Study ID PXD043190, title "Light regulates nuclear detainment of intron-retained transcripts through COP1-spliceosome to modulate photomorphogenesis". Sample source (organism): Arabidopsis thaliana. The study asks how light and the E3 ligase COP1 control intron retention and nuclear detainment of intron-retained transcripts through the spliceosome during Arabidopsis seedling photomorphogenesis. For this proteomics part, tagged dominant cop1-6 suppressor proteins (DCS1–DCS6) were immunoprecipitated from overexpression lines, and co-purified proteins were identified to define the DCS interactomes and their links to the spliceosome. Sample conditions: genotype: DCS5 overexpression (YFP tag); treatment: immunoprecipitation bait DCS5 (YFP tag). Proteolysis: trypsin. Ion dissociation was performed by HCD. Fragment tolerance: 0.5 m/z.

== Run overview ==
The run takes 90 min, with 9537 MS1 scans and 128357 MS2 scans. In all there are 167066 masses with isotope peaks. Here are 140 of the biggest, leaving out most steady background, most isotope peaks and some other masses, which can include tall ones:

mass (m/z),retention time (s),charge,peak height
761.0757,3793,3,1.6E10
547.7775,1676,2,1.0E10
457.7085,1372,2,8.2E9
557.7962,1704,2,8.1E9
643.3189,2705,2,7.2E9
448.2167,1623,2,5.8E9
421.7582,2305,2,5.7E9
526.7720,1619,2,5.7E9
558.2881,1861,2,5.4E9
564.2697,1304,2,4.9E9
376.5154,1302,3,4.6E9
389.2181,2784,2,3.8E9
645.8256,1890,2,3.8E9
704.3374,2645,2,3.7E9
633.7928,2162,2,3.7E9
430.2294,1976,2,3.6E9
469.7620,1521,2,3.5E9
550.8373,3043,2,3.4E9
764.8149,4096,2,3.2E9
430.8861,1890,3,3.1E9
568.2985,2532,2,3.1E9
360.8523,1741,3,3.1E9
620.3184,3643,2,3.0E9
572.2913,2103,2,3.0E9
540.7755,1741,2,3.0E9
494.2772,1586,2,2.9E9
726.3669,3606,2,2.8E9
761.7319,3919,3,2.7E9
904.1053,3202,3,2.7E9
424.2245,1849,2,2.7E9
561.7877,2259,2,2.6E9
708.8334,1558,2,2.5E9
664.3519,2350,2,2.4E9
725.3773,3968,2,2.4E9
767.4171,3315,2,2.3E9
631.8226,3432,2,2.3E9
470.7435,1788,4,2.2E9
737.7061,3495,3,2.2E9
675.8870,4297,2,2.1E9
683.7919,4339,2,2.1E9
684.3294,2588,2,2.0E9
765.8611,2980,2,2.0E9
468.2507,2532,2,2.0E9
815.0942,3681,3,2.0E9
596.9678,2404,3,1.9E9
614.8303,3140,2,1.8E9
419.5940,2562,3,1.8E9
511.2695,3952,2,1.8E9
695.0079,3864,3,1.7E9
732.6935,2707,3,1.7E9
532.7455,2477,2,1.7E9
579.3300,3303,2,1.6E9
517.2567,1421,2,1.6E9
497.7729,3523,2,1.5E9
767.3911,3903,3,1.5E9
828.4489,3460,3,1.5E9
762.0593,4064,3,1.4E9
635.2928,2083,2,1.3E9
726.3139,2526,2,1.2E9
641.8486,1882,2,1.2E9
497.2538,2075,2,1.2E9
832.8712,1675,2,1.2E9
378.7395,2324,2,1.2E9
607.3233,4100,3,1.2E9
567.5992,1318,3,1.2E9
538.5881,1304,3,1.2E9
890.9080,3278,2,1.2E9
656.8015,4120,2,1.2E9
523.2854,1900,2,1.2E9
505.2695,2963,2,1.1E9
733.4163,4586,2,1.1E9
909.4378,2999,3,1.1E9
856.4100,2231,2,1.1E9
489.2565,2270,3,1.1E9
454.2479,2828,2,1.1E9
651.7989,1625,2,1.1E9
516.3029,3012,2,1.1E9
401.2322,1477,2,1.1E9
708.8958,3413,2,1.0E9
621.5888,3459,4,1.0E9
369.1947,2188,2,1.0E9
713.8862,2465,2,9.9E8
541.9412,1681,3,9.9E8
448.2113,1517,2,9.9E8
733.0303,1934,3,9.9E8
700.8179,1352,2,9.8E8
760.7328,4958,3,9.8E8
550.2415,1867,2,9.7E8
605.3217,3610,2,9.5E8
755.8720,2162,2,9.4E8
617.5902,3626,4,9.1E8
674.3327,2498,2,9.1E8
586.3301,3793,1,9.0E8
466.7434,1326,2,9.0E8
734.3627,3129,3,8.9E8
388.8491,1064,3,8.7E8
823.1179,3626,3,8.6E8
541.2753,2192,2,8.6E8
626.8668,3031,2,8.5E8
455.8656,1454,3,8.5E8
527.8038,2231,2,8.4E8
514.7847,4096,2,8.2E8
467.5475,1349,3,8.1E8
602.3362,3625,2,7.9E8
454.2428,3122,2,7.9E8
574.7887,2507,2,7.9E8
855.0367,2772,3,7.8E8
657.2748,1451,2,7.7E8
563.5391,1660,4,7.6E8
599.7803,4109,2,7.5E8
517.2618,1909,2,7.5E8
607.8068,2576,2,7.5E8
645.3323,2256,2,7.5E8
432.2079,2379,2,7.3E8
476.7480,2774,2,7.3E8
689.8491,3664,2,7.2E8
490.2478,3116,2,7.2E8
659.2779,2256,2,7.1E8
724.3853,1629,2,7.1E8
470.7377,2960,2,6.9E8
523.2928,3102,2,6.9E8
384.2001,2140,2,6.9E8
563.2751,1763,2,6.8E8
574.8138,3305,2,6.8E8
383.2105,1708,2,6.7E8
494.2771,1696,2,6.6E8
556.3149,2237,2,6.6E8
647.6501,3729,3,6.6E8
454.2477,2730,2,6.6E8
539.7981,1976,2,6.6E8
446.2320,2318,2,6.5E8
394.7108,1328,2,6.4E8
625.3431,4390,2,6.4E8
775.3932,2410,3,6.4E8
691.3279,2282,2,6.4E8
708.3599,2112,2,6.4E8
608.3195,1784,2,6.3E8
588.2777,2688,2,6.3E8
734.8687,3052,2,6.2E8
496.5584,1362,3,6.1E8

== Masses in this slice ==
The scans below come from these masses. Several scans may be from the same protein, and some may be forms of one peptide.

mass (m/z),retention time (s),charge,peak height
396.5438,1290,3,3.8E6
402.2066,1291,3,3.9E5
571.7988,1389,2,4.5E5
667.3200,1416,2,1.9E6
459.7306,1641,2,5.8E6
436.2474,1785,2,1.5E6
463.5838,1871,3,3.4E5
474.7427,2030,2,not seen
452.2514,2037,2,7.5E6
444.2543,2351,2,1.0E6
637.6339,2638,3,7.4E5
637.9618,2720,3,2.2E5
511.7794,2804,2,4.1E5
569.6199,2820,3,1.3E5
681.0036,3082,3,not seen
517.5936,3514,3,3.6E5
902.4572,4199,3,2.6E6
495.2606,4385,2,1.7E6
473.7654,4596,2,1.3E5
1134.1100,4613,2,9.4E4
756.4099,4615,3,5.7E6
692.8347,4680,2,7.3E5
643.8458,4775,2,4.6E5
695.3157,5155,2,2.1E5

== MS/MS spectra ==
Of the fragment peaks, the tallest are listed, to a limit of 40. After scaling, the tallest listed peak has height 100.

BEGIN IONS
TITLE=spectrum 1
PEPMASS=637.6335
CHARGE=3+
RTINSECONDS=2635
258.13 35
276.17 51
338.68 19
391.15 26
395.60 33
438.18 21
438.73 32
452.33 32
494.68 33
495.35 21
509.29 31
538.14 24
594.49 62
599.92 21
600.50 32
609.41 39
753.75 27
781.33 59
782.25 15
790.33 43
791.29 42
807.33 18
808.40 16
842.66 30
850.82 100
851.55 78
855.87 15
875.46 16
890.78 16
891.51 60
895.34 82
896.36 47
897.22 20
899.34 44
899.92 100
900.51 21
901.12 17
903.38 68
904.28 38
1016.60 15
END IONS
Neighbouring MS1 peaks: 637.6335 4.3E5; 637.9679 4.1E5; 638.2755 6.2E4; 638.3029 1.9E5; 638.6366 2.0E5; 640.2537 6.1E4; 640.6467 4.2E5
Peak labels: y2 (276.17); y3 (391.15); b8++ (452.33); y4 (538.14); b11++ (594.49); y16+++ (599.92); y5 (609.41); y7 (781.33); y7 iso1 (782.25); y14++ (807.33); y15++ (850.82); a8 (875.46); y8 (895.34); y8 iso1 (896.36); y16++ (899.34); b8 (903.38); b8 iso1 (904.28); b9 (1016.60)
Candidate sequences:
1. LPSYRGDNINGDAFDEK - 99%

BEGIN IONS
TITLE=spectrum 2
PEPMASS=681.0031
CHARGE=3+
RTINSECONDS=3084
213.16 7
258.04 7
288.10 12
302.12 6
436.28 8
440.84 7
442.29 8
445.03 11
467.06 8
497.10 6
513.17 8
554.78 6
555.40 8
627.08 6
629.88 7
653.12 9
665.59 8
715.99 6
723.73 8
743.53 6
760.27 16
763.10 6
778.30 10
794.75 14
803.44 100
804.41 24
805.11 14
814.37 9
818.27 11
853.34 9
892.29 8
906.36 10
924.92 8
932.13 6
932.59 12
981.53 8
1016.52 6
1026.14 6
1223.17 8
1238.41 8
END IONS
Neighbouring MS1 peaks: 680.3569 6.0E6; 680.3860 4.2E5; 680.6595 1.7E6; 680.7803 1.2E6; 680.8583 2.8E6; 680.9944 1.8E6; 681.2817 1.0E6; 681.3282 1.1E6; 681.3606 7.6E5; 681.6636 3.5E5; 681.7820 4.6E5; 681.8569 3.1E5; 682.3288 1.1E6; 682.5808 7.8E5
Peak labels: y2 (288.10); a3 (302.12); y8++ (467.06); b10++ (555.40); y13++ (723.73); b7-H2O (778.30); y7 (803.44); y7 iso1 (804.41); y16++ (892.29); b8-H2O (906.36); b17-H2O++ (924.92); y8 (932.59); b9 (981.53); b11 (1238.41)
Candidate sequences:
1. EEAEHSLQGQEPGTFILR - 90%

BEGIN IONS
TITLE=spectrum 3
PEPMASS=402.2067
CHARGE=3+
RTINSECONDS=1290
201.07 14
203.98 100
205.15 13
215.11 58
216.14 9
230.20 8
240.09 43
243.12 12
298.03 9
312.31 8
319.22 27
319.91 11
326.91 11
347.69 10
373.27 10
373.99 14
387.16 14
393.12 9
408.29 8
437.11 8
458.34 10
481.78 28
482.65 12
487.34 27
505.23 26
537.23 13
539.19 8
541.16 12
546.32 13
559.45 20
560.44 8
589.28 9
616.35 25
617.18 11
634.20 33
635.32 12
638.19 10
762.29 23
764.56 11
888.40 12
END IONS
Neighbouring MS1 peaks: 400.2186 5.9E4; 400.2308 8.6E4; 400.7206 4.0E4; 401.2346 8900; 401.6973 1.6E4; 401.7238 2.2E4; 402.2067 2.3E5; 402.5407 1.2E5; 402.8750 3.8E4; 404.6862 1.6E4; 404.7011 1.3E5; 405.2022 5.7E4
Peak labels: y2 (203.98); a2 (215.11); b2 (243.12); y8+++ (298.03); y3 (319.22); y9++ (481.78); y5 (505.23); y10++ (546.32); y6 (634.20); y6 iso1 (635.32); y7 (762.29)
Candidate sequences:
1. LEAEKESVDGK - 99%

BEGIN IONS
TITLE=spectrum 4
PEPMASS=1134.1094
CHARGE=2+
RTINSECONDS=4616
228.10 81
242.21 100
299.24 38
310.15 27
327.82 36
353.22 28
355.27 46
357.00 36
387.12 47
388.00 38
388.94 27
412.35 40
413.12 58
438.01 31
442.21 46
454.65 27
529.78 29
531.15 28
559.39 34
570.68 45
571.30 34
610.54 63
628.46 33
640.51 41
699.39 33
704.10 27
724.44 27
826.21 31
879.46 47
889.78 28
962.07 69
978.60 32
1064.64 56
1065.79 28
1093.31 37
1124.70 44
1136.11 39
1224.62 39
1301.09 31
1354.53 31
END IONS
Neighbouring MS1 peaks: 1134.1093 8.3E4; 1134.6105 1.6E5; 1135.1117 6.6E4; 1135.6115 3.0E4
Peak labels: b3 (242.21); b4 (355.27); b5 (412.35); y5 (559.39); b7 (628.46); b8-NH3 (724.44)
Candidate sequences:
1. AAVIGDTIGDPLKDTSGPSLNIL - 90%

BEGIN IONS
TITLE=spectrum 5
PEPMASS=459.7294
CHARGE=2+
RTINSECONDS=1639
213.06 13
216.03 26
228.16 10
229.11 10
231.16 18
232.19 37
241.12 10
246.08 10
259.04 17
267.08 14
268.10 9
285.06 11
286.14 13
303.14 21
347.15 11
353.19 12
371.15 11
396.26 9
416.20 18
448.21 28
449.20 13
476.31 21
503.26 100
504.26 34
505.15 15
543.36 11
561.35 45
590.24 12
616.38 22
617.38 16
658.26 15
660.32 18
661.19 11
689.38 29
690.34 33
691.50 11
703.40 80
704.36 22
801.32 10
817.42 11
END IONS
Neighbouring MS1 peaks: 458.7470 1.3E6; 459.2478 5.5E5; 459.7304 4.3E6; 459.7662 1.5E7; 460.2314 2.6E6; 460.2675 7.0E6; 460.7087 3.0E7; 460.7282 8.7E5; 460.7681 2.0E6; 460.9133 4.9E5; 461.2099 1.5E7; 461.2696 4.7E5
Peak labels: a2 (231.16); y2 (232.19); b2-H2O (241.12); b2 (259.04); y3 (347.15); y4 (448.21); y5 (561.35); y6 (660.32)
Candidate sequences:
1. EEVLTDGR - 90%

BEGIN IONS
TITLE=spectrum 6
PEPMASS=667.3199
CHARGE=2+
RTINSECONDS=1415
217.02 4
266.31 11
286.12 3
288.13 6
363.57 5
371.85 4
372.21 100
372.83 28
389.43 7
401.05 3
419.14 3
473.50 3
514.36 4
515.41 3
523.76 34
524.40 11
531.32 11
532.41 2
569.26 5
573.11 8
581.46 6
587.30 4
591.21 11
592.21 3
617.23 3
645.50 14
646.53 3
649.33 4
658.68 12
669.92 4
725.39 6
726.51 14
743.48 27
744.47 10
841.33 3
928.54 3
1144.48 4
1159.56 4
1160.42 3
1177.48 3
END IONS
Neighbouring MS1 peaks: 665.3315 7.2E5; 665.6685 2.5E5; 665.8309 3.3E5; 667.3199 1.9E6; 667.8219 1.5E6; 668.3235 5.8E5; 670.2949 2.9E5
Peak labels: b3 (288.13); y6++ (372.21); y8++ (473.50); y4-NH3 (514.36); y9++ (523.76); y4 (531.32); y4 iso1 (532.41); y10++ (581.46); b6 (591.21); b6 iso1 (592.21); y6-H2O (725.39); y6-NH3 (726.51); y6 (743.48); y6 iso1 (744.47); y8-NH3 (928.54); y10-NH3 (1144.48); b11 (1159.56); b11 iso1 (1160.42)
Candidate sequences:
1. TADTSDPDSLRR - 99%

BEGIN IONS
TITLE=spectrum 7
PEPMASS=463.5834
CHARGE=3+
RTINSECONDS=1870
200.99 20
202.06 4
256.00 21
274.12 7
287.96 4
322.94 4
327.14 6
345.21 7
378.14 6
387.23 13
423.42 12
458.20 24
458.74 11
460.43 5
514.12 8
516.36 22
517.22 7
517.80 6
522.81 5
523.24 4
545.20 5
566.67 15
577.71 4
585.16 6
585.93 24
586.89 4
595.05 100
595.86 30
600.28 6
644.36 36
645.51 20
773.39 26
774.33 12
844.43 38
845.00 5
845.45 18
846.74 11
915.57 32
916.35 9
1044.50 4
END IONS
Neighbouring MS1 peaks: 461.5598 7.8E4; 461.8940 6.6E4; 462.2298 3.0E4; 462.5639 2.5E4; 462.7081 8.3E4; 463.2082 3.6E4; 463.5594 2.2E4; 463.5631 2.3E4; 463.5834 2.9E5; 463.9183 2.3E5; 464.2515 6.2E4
Peak labels: b2 (200.99); b4-H2O (327.14); b4 (345.21); y3 (387.23); y8++ (458.20); y4 (516.36); y4 iso1 (517.22); y9++ (522.81); b6 (545.20); y10++ (566.67); y11-H2O++ (585.93); y11++ (595.05); y5 (644.36); y6 (773.39); y6 iso1 (774.33); y7 (844.43); y8 (915.57); y9 (1044.50)
Candidate sequences:
1. TVGSEAAEKEVIR - 99%

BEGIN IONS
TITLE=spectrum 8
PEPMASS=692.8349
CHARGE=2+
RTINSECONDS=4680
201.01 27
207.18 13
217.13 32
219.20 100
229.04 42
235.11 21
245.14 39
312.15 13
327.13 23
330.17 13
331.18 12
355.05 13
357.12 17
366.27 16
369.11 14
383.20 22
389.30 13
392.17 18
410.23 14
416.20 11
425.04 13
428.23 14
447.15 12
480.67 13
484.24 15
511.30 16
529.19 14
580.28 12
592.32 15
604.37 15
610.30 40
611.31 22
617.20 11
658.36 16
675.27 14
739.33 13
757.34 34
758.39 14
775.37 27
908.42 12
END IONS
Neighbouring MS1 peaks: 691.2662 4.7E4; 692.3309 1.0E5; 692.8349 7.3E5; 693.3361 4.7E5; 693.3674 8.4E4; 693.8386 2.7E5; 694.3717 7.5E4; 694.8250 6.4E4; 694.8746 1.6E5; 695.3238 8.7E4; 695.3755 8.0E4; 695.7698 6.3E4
Peak labels: y2 (219.20); b2 (229.04); b3-H2O (312.15); b3 (330.17); y3 (366.27); b4-H2O (383.20); b5-H2O (484.24); y5-H2O (592.32); y5 (610.30); b6 (617.20); b8-H2O (757.34); b8-H2O iso1 (758.39); b8 (775.37)
Candidate sequences:
1. VETATDSAPFFSL - 99%

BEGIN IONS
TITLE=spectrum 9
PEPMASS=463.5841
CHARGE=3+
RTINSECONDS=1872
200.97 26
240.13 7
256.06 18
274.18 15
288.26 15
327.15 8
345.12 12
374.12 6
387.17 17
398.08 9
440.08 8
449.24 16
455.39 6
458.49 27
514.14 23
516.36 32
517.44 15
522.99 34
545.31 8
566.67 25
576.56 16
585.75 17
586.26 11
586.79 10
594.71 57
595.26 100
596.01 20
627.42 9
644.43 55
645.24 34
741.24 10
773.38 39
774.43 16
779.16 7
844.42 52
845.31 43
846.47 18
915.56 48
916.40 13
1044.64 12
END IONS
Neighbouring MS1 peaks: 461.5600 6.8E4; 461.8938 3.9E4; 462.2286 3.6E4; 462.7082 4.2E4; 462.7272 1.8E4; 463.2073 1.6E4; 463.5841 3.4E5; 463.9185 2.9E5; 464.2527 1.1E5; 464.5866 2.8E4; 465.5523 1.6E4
The same precursor as scan 7 and at about the same time. The peaks in common include scan 7's y6, y7, y8, y8++, y9, y9++, y10++ and y11++.
Peak labels: b2 (200.97); b3-H2O (240.13); y2 (288.26); b4-H2O (327.15); b4 (345.12); y3 or y6++ (387.17); y8-H2O++ (449.24); y8++ (458.49); y4 (516.36); y4 iso1 (517.44); y9++ (522.99); b6 (545.31); y10++ (566.67); y11-H2O++ (585.75); y11++ (595.26); y5-NH3 (627.42); y5 (644.43); y6 (773.38); y6 iso1 (774.43); y7 (844.42); y8 (915.56); y8 iso1 (916.40); y9 (1044.64)
Candidate sequences:
1. TVGSEAAEKEVIR - 99%

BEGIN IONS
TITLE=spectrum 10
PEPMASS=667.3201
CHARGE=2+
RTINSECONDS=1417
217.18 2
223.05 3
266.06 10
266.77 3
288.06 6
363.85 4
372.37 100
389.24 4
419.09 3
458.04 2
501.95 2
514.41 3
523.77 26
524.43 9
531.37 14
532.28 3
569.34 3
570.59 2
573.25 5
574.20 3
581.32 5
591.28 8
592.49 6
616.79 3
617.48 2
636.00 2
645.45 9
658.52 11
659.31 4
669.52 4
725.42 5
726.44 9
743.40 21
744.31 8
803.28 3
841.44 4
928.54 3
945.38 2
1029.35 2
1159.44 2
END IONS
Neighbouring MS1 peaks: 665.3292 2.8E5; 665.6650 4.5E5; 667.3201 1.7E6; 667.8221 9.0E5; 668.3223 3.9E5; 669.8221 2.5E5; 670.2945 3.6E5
The same precursor as scan 6 and at about the same time. The peaks in common include scan 6's b3, b6, b11, y4, y6, y6++, y9++ and y10++.
Peak labels: b3 (288.06); y6++ (372.37); b4 (389.24); y4-NH3 (514.41); y9++ (523.77); y4 (531.37); y4 iso1 (532.28); b6-H2O (573.25); y10++ (581.32); b6 (591.28); y11++ (616.79); precursor-H2O++ (658.52); y6-H2O (725.42); y6-NH3 (726.44); y6 (743.40); y6 iso1 (744.31); b8 (803.28); y7-NH3 (841.44); y8-NH3 (928.54); y8 (945.38); b11 (1159.44)
Candidate sequences:
1. TADTSDPDSLRR - 99%

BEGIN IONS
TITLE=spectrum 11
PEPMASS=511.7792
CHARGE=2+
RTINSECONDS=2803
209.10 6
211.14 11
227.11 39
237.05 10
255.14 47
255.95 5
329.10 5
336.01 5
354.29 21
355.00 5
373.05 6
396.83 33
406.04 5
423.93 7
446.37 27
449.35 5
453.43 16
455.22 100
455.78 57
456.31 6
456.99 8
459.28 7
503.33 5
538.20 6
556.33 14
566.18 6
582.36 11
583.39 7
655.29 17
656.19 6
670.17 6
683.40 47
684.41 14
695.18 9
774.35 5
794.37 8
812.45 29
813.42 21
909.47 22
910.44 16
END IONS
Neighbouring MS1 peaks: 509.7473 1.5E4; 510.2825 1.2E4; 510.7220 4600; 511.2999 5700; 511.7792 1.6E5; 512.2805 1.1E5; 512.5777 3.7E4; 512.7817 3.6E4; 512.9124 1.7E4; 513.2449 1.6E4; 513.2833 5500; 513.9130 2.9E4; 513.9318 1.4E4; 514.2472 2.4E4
Peak labels: b2 (211.14); y4++ (227.11); y2 (255.14); y3 (354.29); y8-H2O++ (446.37); y4 or b8++ (453.43); y8++ (455.22); y5 (582.36); y6 (683.40); y6 iso1 (684.41); y7-H2O (794.37); y7 (812.45); y8 (909.47); y8 iso1 (910.44)
Candidate sequences:
1. LPETEVVHV - 99%

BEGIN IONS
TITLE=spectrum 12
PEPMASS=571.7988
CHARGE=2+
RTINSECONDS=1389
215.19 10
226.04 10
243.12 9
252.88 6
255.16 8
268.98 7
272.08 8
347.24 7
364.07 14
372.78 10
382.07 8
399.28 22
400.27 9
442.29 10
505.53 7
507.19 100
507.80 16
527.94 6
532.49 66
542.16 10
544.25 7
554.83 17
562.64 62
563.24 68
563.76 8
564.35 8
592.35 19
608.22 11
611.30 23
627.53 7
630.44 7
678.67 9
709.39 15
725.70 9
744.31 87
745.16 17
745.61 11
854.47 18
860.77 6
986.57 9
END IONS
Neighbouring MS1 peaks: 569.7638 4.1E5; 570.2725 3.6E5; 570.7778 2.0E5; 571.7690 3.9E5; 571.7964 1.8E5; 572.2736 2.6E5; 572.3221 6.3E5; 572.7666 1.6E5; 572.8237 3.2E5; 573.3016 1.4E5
Peak labels: a2 (215.19); b2 (243.12); y2-NH3 (272.08); y7++ (372.78); b3-NH3 (382.07); b3 (399.28); y9++ (507.19); y5 (532.49); precursor-H2O++ (562.64); b5 (611.30); y7 (744.31); y7 iso1 (745.16); b8 (854.47)
Candidate sequences:
1. ELRPDSGVNR - 99%

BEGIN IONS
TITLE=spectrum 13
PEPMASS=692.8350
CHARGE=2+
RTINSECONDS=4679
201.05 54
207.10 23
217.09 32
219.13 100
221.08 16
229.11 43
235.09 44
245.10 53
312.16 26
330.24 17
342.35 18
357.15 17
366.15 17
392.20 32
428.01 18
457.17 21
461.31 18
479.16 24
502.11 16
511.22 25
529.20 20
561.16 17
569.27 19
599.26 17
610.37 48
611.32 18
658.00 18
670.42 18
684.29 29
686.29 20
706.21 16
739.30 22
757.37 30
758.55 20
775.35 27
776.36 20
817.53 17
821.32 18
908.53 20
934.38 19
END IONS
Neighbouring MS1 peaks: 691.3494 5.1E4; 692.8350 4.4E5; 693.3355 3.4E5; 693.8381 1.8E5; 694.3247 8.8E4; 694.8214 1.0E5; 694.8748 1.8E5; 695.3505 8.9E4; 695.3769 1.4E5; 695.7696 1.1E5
Same precursor as scan 8 and at about the same time. Shared peaks include scan 8's b2, b3, b8, y2, y3 and y5.
Peak labels: a2 (201.05); y2 (219.13); b2 (229.11); b3-H2O (312.16); b3 (330.24); y3 (366.15); b5 (502.11); b6-H2O (599.26); y5 (610.37); y5 iso1 (611.32); b7-H2O (686.29); b8-H2O (757.37); b8 (775.35)
Candidate sequences:
1. VETATDSAPFFSL - 99%

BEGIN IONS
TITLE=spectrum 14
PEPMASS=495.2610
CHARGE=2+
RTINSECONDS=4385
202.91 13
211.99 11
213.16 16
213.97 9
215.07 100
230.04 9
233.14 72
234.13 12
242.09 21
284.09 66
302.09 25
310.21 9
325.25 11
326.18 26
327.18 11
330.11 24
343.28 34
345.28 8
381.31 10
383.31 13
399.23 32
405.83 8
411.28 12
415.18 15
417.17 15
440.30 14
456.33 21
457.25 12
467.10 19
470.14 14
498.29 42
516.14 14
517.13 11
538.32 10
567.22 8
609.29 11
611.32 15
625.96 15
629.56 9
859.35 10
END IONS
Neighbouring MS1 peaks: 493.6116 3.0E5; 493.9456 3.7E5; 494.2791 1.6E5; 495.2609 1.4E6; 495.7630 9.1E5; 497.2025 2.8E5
Peak labels: b2 (215.07); y2 (233.14); a3 (302.09); b3 (330.11); b4-H2O (399.23); b4 (417.17); b5-H2O (498.29); b5 (516.14); b6-H2O (611.32)
Candidate sequences:
1. DVDSVLQTL - 99%

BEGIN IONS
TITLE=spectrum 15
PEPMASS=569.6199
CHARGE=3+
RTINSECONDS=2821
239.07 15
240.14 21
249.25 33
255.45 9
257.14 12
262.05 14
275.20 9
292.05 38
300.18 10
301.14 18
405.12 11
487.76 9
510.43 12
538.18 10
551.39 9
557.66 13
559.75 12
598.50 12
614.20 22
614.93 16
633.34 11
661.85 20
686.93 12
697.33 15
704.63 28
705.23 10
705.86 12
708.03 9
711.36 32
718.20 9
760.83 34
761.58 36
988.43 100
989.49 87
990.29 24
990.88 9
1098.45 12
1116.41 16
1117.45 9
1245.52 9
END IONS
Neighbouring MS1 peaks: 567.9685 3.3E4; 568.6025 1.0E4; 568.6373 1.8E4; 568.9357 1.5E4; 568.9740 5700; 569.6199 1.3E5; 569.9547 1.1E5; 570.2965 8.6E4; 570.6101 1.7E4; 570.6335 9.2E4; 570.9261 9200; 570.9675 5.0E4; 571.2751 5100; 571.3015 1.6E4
Peak labels: y2 (262.05); b3 (300.18); y4 (510.43); y11++ (704.63); y12++ (760.83); y8 (988.43); y9 (1116.41); y9 iso1 (1117.45)
Candidate sequences:
1. SVIYQKPSYMFTDK - 70%

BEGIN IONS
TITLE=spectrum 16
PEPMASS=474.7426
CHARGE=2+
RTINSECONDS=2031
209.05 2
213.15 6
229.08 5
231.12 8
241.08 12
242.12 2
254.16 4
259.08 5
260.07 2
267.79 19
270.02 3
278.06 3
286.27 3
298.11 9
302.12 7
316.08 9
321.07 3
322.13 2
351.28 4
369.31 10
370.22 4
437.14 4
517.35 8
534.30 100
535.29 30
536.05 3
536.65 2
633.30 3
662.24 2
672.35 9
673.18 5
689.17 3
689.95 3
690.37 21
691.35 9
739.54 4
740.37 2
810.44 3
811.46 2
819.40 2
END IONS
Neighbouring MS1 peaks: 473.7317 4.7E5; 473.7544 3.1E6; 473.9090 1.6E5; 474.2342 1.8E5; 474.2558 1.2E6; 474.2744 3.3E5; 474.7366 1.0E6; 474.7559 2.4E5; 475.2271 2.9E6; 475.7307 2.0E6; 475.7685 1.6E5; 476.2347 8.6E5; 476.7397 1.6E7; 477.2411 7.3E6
Peak labels: a2 (231.12); b2-H2O (241.08); b2 (259.08); y4++ (267.79); b3-H2O (298.11); b3 (316.08); y2-NH3 (321.07); y3 (437.14); y4-NH3 (517.35); y4 (534.30); y4 iso1 (535.29); y5 (633.30); y6-H2O (672.35); y6 (690.37); y6 iso1 (691.35); y7 (819.40)
Candidate sequences:
1. EEGVPVYR - 99%

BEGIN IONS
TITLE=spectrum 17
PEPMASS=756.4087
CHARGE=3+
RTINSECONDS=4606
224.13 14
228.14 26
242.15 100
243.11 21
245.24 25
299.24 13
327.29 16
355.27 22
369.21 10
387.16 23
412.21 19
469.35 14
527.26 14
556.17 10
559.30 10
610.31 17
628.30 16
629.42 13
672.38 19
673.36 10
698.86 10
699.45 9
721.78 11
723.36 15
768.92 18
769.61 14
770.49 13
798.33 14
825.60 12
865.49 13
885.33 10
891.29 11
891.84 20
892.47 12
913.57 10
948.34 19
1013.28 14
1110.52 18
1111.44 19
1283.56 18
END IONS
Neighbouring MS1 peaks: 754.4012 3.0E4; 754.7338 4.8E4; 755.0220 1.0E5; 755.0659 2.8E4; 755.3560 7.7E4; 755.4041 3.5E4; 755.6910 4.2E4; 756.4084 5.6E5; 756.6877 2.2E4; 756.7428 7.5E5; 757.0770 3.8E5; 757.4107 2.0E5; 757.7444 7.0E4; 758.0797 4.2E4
Same neutral mass as scan 4, in a different charge state and at about the same time. The peaks in common include that scan's b3, b4, b5, b7 and y5.
Peak labels: b3-H2O (224.13); b3 (242.15); y2 (245.24); b4 (355.27); b5 (412.21); b6 (527.26); y5 (559.30); b7-H2O (610.31); b7 (628.30); b8-H2O (723.36); b16-H2O++ (768.92); b9 (798.33); b10 (913.57)
Candidate sequences:
1. AAVIGDTIGDPLKDTSGPSLNIL - 90%

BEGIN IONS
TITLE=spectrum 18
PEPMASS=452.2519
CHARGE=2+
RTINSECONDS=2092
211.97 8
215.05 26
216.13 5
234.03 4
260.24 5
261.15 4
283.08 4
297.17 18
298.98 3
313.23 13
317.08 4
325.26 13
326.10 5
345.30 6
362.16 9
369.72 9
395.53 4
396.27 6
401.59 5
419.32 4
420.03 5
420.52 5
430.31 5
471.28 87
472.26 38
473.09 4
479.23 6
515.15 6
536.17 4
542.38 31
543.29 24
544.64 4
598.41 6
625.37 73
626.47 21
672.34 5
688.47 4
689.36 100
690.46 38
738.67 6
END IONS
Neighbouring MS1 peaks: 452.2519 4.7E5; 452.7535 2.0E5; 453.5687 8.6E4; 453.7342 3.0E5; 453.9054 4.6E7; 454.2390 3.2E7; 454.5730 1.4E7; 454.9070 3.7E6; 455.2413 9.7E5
Peak labels: b2 (215.05); y2 (260.24); y3 (317.08); b3 (362.16); y5 (471.28); y6 (542.38); y7-NH3 (672.34); y7 (689.36); y7 iso1 (690.46)
Candidate sequences:
1. TIM(ox)APGGLK - 99%

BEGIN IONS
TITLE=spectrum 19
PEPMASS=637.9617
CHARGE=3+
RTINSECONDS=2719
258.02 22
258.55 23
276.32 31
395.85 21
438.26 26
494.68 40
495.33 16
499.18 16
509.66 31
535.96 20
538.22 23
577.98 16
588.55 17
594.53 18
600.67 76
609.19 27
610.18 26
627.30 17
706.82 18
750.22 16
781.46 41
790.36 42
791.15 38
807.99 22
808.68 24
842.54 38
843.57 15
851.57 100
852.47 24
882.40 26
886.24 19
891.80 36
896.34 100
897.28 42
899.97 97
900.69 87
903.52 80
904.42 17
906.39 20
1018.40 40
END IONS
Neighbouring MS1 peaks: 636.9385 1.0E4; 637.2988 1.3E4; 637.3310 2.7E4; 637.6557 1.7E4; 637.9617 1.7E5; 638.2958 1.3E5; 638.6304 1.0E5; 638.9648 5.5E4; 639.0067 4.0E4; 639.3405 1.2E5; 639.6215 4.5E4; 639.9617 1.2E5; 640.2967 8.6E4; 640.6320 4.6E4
Against scan 1, this peptide measures about 0.98 Da heavier. Shared peaks include scan 1's b8, y2, y4, y5 and y7.
Peak labels: y2 (276.32); y4 (538.22); y16+++ (600.67); y5 (609.19); y7 (781.46); y14++ (807.99); y15++ (851.57); y8 (896.34); y8 iso1 (897.28); y16++ (899.97); b8 (903.52); b8 iso1 (904.42)
Candidate sequences:
1. LPSYRGDNIN(deam)GDAFDEK - 95%

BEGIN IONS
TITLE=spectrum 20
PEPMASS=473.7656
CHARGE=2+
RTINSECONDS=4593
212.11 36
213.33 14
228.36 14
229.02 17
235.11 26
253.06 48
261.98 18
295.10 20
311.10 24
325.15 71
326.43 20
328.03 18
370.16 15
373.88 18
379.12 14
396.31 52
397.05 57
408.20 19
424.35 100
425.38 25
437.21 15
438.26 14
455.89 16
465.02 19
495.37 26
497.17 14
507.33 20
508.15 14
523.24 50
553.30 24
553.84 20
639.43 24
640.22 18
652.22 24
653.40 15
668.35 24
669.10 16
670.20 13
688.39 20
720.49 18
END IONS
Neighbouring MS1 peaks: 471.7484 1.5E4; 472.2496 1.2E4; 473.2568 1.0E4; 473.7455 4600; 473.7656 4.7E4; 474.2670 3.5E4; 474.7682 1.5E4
Peak labels: y2 (295.10); b3 (311.10); b4 or y3 (424.35); y4 (523.24); b6 (652.22)
Candidate sequences:
1. VPNLVEYL - 90%

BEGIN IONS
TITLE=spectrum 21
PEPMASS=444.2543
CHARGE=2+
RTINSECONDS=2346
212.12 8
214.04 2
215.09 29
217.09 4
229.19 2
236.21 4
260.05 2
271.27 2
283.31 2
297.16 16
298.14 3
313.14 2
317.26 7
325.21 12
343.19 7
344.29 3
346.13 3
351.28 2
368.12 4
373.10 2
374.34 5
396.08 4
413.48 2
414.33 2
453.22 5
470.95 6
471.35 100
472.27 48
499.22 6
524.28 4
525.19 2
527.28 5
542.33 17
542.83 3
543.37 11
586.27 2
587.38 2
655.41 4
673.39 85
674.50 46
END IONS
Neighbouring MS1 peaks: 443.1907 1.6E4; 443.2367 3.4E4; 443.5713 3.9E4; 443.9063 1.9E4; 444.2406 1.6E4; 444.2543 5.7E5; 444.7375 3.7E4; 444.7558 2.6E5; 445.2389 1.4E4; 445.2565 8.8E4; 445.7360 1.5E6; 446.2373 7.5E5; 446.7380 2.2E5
Against scan 18, this peptide measures about 16.00 Da lighter. Shared peaks include scan 18's b2, y3, y5 and y6. Moved by the same mass: scan 18's b3 to 346.13, y7 to 673.39.
Peak labels: b2 (215.09); y5++ (236.21); y3 (317.26); b3 (346.13); y4 (374.34); y5 (471.35); y6 (542.33); y7-H2O (655.41); y7 (673.39); y7 iso1 (674.50)
Candidate sequences:
1. TIMAPGGLK - 99%

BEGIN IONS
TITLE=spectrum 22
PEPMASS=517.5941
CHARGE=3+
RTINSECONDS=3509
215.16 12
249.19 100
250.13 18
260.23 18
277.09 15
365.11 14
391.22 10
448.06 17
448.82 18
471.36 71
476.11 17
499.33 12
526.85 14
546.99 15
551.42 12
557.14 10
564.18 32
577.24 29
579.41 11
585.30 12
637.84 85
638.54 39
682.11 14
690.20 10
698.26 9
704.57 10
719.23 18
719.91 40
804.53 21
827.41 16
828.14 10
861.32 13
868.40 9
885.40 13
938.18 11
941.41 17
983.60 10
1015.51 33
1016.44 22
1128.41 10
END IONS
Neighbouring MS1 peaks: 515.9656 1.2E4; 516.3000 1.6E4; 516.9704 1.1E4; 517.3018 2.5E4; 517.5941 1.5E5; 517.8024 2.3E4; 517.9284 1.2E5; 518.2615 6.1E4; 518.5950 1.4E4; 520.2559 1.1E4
Peak labels: a2 (249.19); y2 (260.23); b2 (277.09); b6-H2O++ (365.11); y3 (391.22); y4 (448.06); y8++ (471.36); y9-H2O++ (526.85); y10++ (564.18); y5 (577.24); y11++ (637.84); y6 (690.20); y12++ (719.23); b7 (861.32); y8 (941.41)
Candidate sequences:
1. LYFGEHNIEGMLK - 99%

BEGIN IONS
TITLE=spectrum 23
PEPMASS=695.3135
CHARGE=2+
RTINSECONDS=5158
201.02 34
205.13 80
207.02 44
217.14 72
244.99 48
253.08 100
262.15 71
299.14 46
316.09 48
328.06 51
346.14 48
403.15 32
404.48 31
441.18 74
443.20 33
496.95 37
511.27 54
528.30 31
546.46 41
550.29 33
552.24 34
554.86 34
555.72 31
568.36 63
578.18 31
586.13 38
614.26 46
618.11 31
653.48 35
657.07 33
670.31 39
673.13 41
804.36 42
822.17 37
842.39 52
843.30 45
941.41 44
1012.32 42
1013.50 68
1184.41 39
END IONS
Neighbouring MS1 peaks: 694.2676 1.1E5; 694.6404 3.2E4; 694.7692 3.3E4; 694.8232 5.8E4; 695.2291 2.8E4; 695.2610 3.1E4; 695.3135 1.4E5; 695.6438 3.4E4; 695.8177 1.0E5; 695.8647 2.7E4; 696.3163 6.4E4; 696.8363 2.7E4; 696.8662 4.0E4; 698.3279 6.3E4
Peak labels: y2 (253.08); b3-H2O (328.06); b3 (346.14); b4-H2O (441.18); b5-H2O (528.30); b5 (546.46); y5 (568.36)
Candidate sequences:
1. EESLSEFPFASF - 65%

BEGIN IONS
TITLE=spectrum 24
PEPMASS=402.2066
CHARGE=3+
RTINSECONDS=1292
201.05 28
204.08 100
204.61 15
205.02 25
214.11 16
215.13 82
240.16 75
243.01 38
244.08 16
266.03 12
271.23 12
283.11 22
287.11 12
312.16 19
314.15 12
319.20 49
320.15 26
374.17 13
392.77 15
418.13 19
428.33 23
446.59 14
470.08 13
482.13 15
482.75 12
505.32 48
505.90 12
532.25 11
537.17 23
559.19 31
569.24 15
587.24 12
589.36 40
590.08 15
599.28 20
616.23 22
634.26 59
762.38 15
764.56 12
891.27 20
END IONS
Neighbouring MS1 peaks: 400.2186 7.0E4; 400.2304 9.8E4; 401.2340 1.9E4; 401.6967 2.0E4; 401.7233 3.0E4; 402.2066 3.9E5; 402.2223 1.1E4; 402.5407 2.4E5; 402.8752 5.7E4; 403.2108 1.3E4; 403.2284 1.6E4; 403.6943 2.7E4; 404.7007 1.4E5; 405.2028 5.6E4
The same precursor as scan 3 and at about the same time. The peaks in common include scan 3's b2, y2, y3, y5, y6, y7 and y9++.
Peak labels: y2 (204.08); a2 (215.13); b2 (243.01); b3 (314.15); y3 (319.20); y4 (418.13); y8++ (446.59); y9++ (482.13); y5 (505.32); y6 (634.26); y7 (762.38); y8 (891.27)
Candidate sequences:
1. LEAEKESVDGK - 99%

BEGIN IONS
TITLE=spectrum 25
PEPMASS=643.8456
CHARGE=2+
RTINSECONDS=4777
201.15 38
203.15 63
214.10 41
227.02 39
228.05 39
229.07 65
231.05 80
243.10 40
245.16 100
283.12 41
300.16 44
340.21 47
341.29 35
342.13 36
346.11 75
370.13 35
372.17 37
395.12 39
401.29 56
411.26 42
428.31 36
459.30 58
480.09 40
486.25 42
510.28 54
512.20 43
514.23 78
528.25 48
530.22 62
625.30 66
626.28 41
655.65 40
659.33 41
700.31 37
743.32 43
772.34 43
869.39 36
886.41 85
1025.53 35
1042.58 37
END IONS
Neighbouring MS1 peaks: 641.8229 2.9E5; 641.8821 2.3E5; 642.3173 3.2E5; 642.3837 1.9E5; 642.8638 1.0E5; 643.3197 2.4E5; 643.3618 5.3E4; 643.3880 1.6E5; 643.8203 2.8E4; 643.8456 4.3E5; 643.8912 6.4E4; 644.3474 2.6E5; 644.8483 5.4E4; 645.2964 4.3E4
Peak labels: a2 (203.15); b2 (231.05); y2 (245.16); b3 (346.11); y4 (401.29); b4 (459.30); b5-H2O (512.20); b5 (530.22); b6 (659.33); b7 (772.34); b8 (886.41); b10 (1042.58)
Candidate sequences:
1. TEDLAELNVGLL - 99%

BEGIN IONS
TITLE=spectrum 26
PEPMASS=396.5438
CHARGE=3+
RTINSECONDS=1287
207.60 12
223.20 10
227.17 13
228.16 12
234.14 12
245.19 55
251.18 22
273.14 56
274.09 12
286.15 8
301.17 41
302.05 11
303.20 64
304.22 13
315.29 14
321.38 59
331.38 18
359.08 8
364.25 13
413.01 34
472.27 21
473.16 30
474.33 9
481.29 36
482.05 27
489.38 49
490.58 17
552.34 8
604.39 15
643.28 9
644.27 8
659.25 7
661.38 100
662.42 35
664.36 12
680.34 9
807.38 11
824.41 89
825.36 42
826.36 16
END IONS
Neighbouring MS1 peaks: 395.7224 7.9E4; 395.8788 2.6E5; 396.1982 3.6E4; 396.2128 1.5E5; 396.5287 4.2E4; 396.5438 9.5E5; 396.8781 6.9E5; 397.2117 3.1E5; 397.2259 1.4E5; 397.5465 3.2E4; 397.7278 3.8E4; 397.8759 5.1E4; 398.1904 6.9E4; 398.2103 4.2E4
Peak labels: b2 (227.17); y4++ (245.19); y2-NH3 (286.15); y2 (303.20); y8+++ (321.38); y6++ (331.38); y9+++ (359.08); b3 (364.25); y7++ (413.01); y4-NH3 or y8-H2O++ (472.27); y8++ (481.29); y4 (489.38); y5 (604.39); y6 (661.38); y6 iso1 (662.42); y7-NH3 (807.38); y7 (824.41); y7 iso1 (825.36)
Candidate sequences:
1. LIHYGDGEKR - 99%

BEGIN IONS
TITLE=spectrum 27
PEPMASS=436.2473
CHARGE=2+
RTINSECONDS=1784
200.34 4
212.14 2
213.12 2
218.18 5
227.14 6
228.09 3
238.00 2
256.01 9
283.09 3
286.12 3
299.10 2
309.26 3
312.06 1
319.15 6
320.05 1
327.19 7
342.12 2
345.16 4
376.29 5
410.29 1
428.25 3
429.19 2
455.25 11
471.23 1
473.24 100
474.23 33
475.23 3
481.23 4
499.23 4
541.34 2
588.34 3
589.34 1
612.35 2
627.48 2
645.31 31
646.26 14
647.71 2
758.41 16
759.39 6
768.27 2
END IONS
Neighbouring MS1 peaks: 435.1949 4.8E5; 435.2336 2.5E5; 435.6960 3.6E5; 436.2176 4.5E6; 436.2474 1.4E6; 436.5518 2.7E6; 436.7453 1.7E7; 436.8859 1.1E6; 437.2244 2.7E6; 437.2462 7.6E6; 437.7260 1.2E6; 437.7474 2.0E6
Peak labels: y2 (218.18); b2 (227.14); a3 (256.01); y3 (319.15); y4 (376.29); y5-H2O (455.25); y5 (473.24); y5 iso1 (474.23); y6 (588.34); y6 iso1 (589.34); y7 (645.31); y7 iso1 (646.26); y8 (758.41); y8 iso1 (759.39)
Candidate sequences:
1. LLGDPGTAK - 99%

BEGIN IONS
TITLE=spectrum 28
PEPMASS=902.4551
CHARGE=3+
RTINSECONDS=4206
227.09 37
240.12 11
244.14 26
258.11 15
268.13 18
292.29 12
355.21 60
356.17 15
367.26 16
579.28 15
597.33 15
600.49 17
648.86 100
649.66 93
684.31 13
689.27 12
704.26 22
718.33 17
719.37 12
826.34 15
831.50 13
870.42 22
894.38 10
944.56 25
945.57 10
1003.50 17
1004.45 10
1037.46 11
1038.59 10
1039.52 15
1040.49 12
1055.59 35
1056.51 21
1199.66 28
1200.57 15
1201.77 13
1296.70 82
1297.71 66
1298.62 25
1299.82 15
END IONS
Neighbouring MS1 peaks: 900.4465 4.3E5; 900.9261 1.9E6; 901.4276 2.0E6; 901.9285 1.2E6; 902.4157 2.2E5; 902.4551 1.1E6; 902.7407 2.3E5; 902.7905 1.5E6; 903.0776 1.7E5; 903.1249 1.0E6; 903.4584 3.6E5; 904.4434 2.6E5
Peak labels: a3 (240.12); y2-H2O (258.11); b3 (268.13); b4 (367.26); b6-H2O (579.28); b6 (597.33); y11++ (600.49); y12++ (648.86); b7 (684.31); y6 (718.33); y15++ (826.34); y7 (831.50); b9 (870.42); y9 (1003.50); y9 iso1 (1004.45); b11-H2O (1037.46); y11 (1199.66); y11 iso1 (1200.57); y12 (1296.70); y12 iso1 (1297.71)
Candidate sequences:
1. PAVVTESADGQPEQPPVTAIAEELEK - 90%

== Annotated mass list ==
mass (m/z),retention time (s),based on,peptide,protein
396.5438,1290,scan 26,LIHYGDGEKR,rpl2-A
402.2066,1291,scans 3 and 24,LEAEKESVDGK,TSA1
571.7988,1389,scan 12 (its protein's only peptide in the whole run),ELRPDSGVNR,hypothetical protein (A0A7G2DVX9) (rests on one peptide)
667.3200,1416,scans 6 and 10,TADTSDPDSLRR,At5g39410
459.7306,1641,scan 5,EEVLTDGR,APE1 (A0A384KYJ2)
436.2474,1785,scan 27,LLGDPGTAK,MCM2
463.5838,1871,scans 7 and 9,TVGSEAAEKEVIR,SIT4 phosphatase-associated family protein (F4I6B2)
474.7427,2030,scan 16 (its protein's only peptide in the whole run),EEGVPVYR,JMJ14 (rests on one peptide)
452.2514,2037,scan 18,TIM(ox)APGGLK,DHS2
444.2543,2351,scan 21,TIMAPGGLK,DHS2
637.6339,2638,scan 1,LPSYRGDNINGDAFDEK,DHS2
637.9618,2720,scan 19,LPSYRGDNIN(deam)GDAFDEK,DHS2
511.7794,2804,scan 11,LPETEVVHV,hypothetical protein (A0A7G2E065)
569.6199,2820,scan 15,SVIYQKPSYMFTDK (uncertain),"BETAA-AD, if the peptide is right"
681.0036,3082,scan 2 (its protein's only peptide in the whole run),EEAEHSLQGQEPGTFILR,SHB (rests on one peptide)
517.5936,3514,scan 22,LYFGEHNIEGMLK,TOR
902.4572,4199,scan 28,PAVVTESADGQPEQPPVTAIAEELEK,At3g49470
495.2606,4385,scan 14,DVDSVLQTL,DHS2
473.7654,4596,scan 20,VPNLVEYL,BETAA-AD
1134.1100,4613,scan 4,AAVIGDTIGDPLKDTSGPSLNIL,AVP1
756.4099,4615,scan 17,AAVIGDTIGDPLKDTSGPSLNIL,AVP1
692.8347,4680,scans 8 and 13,VETATDSAPFFSL,SAC9
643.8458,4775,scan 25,TEDLAELNVGLL,QS
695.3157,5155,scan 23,EESLSEFPFASF (uncertain),"SAC9, if the peptide is right"

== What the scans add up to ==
- Scans 1, 14, 18, 19 and 21: 3 peptides of Phospho-2-dehydro-3-deoxyheptonate aldolase 2, chloroplastic (DHS2, Q00218). These scans cover residues 73-81, 176-192 and 403-411 of its 507 residues.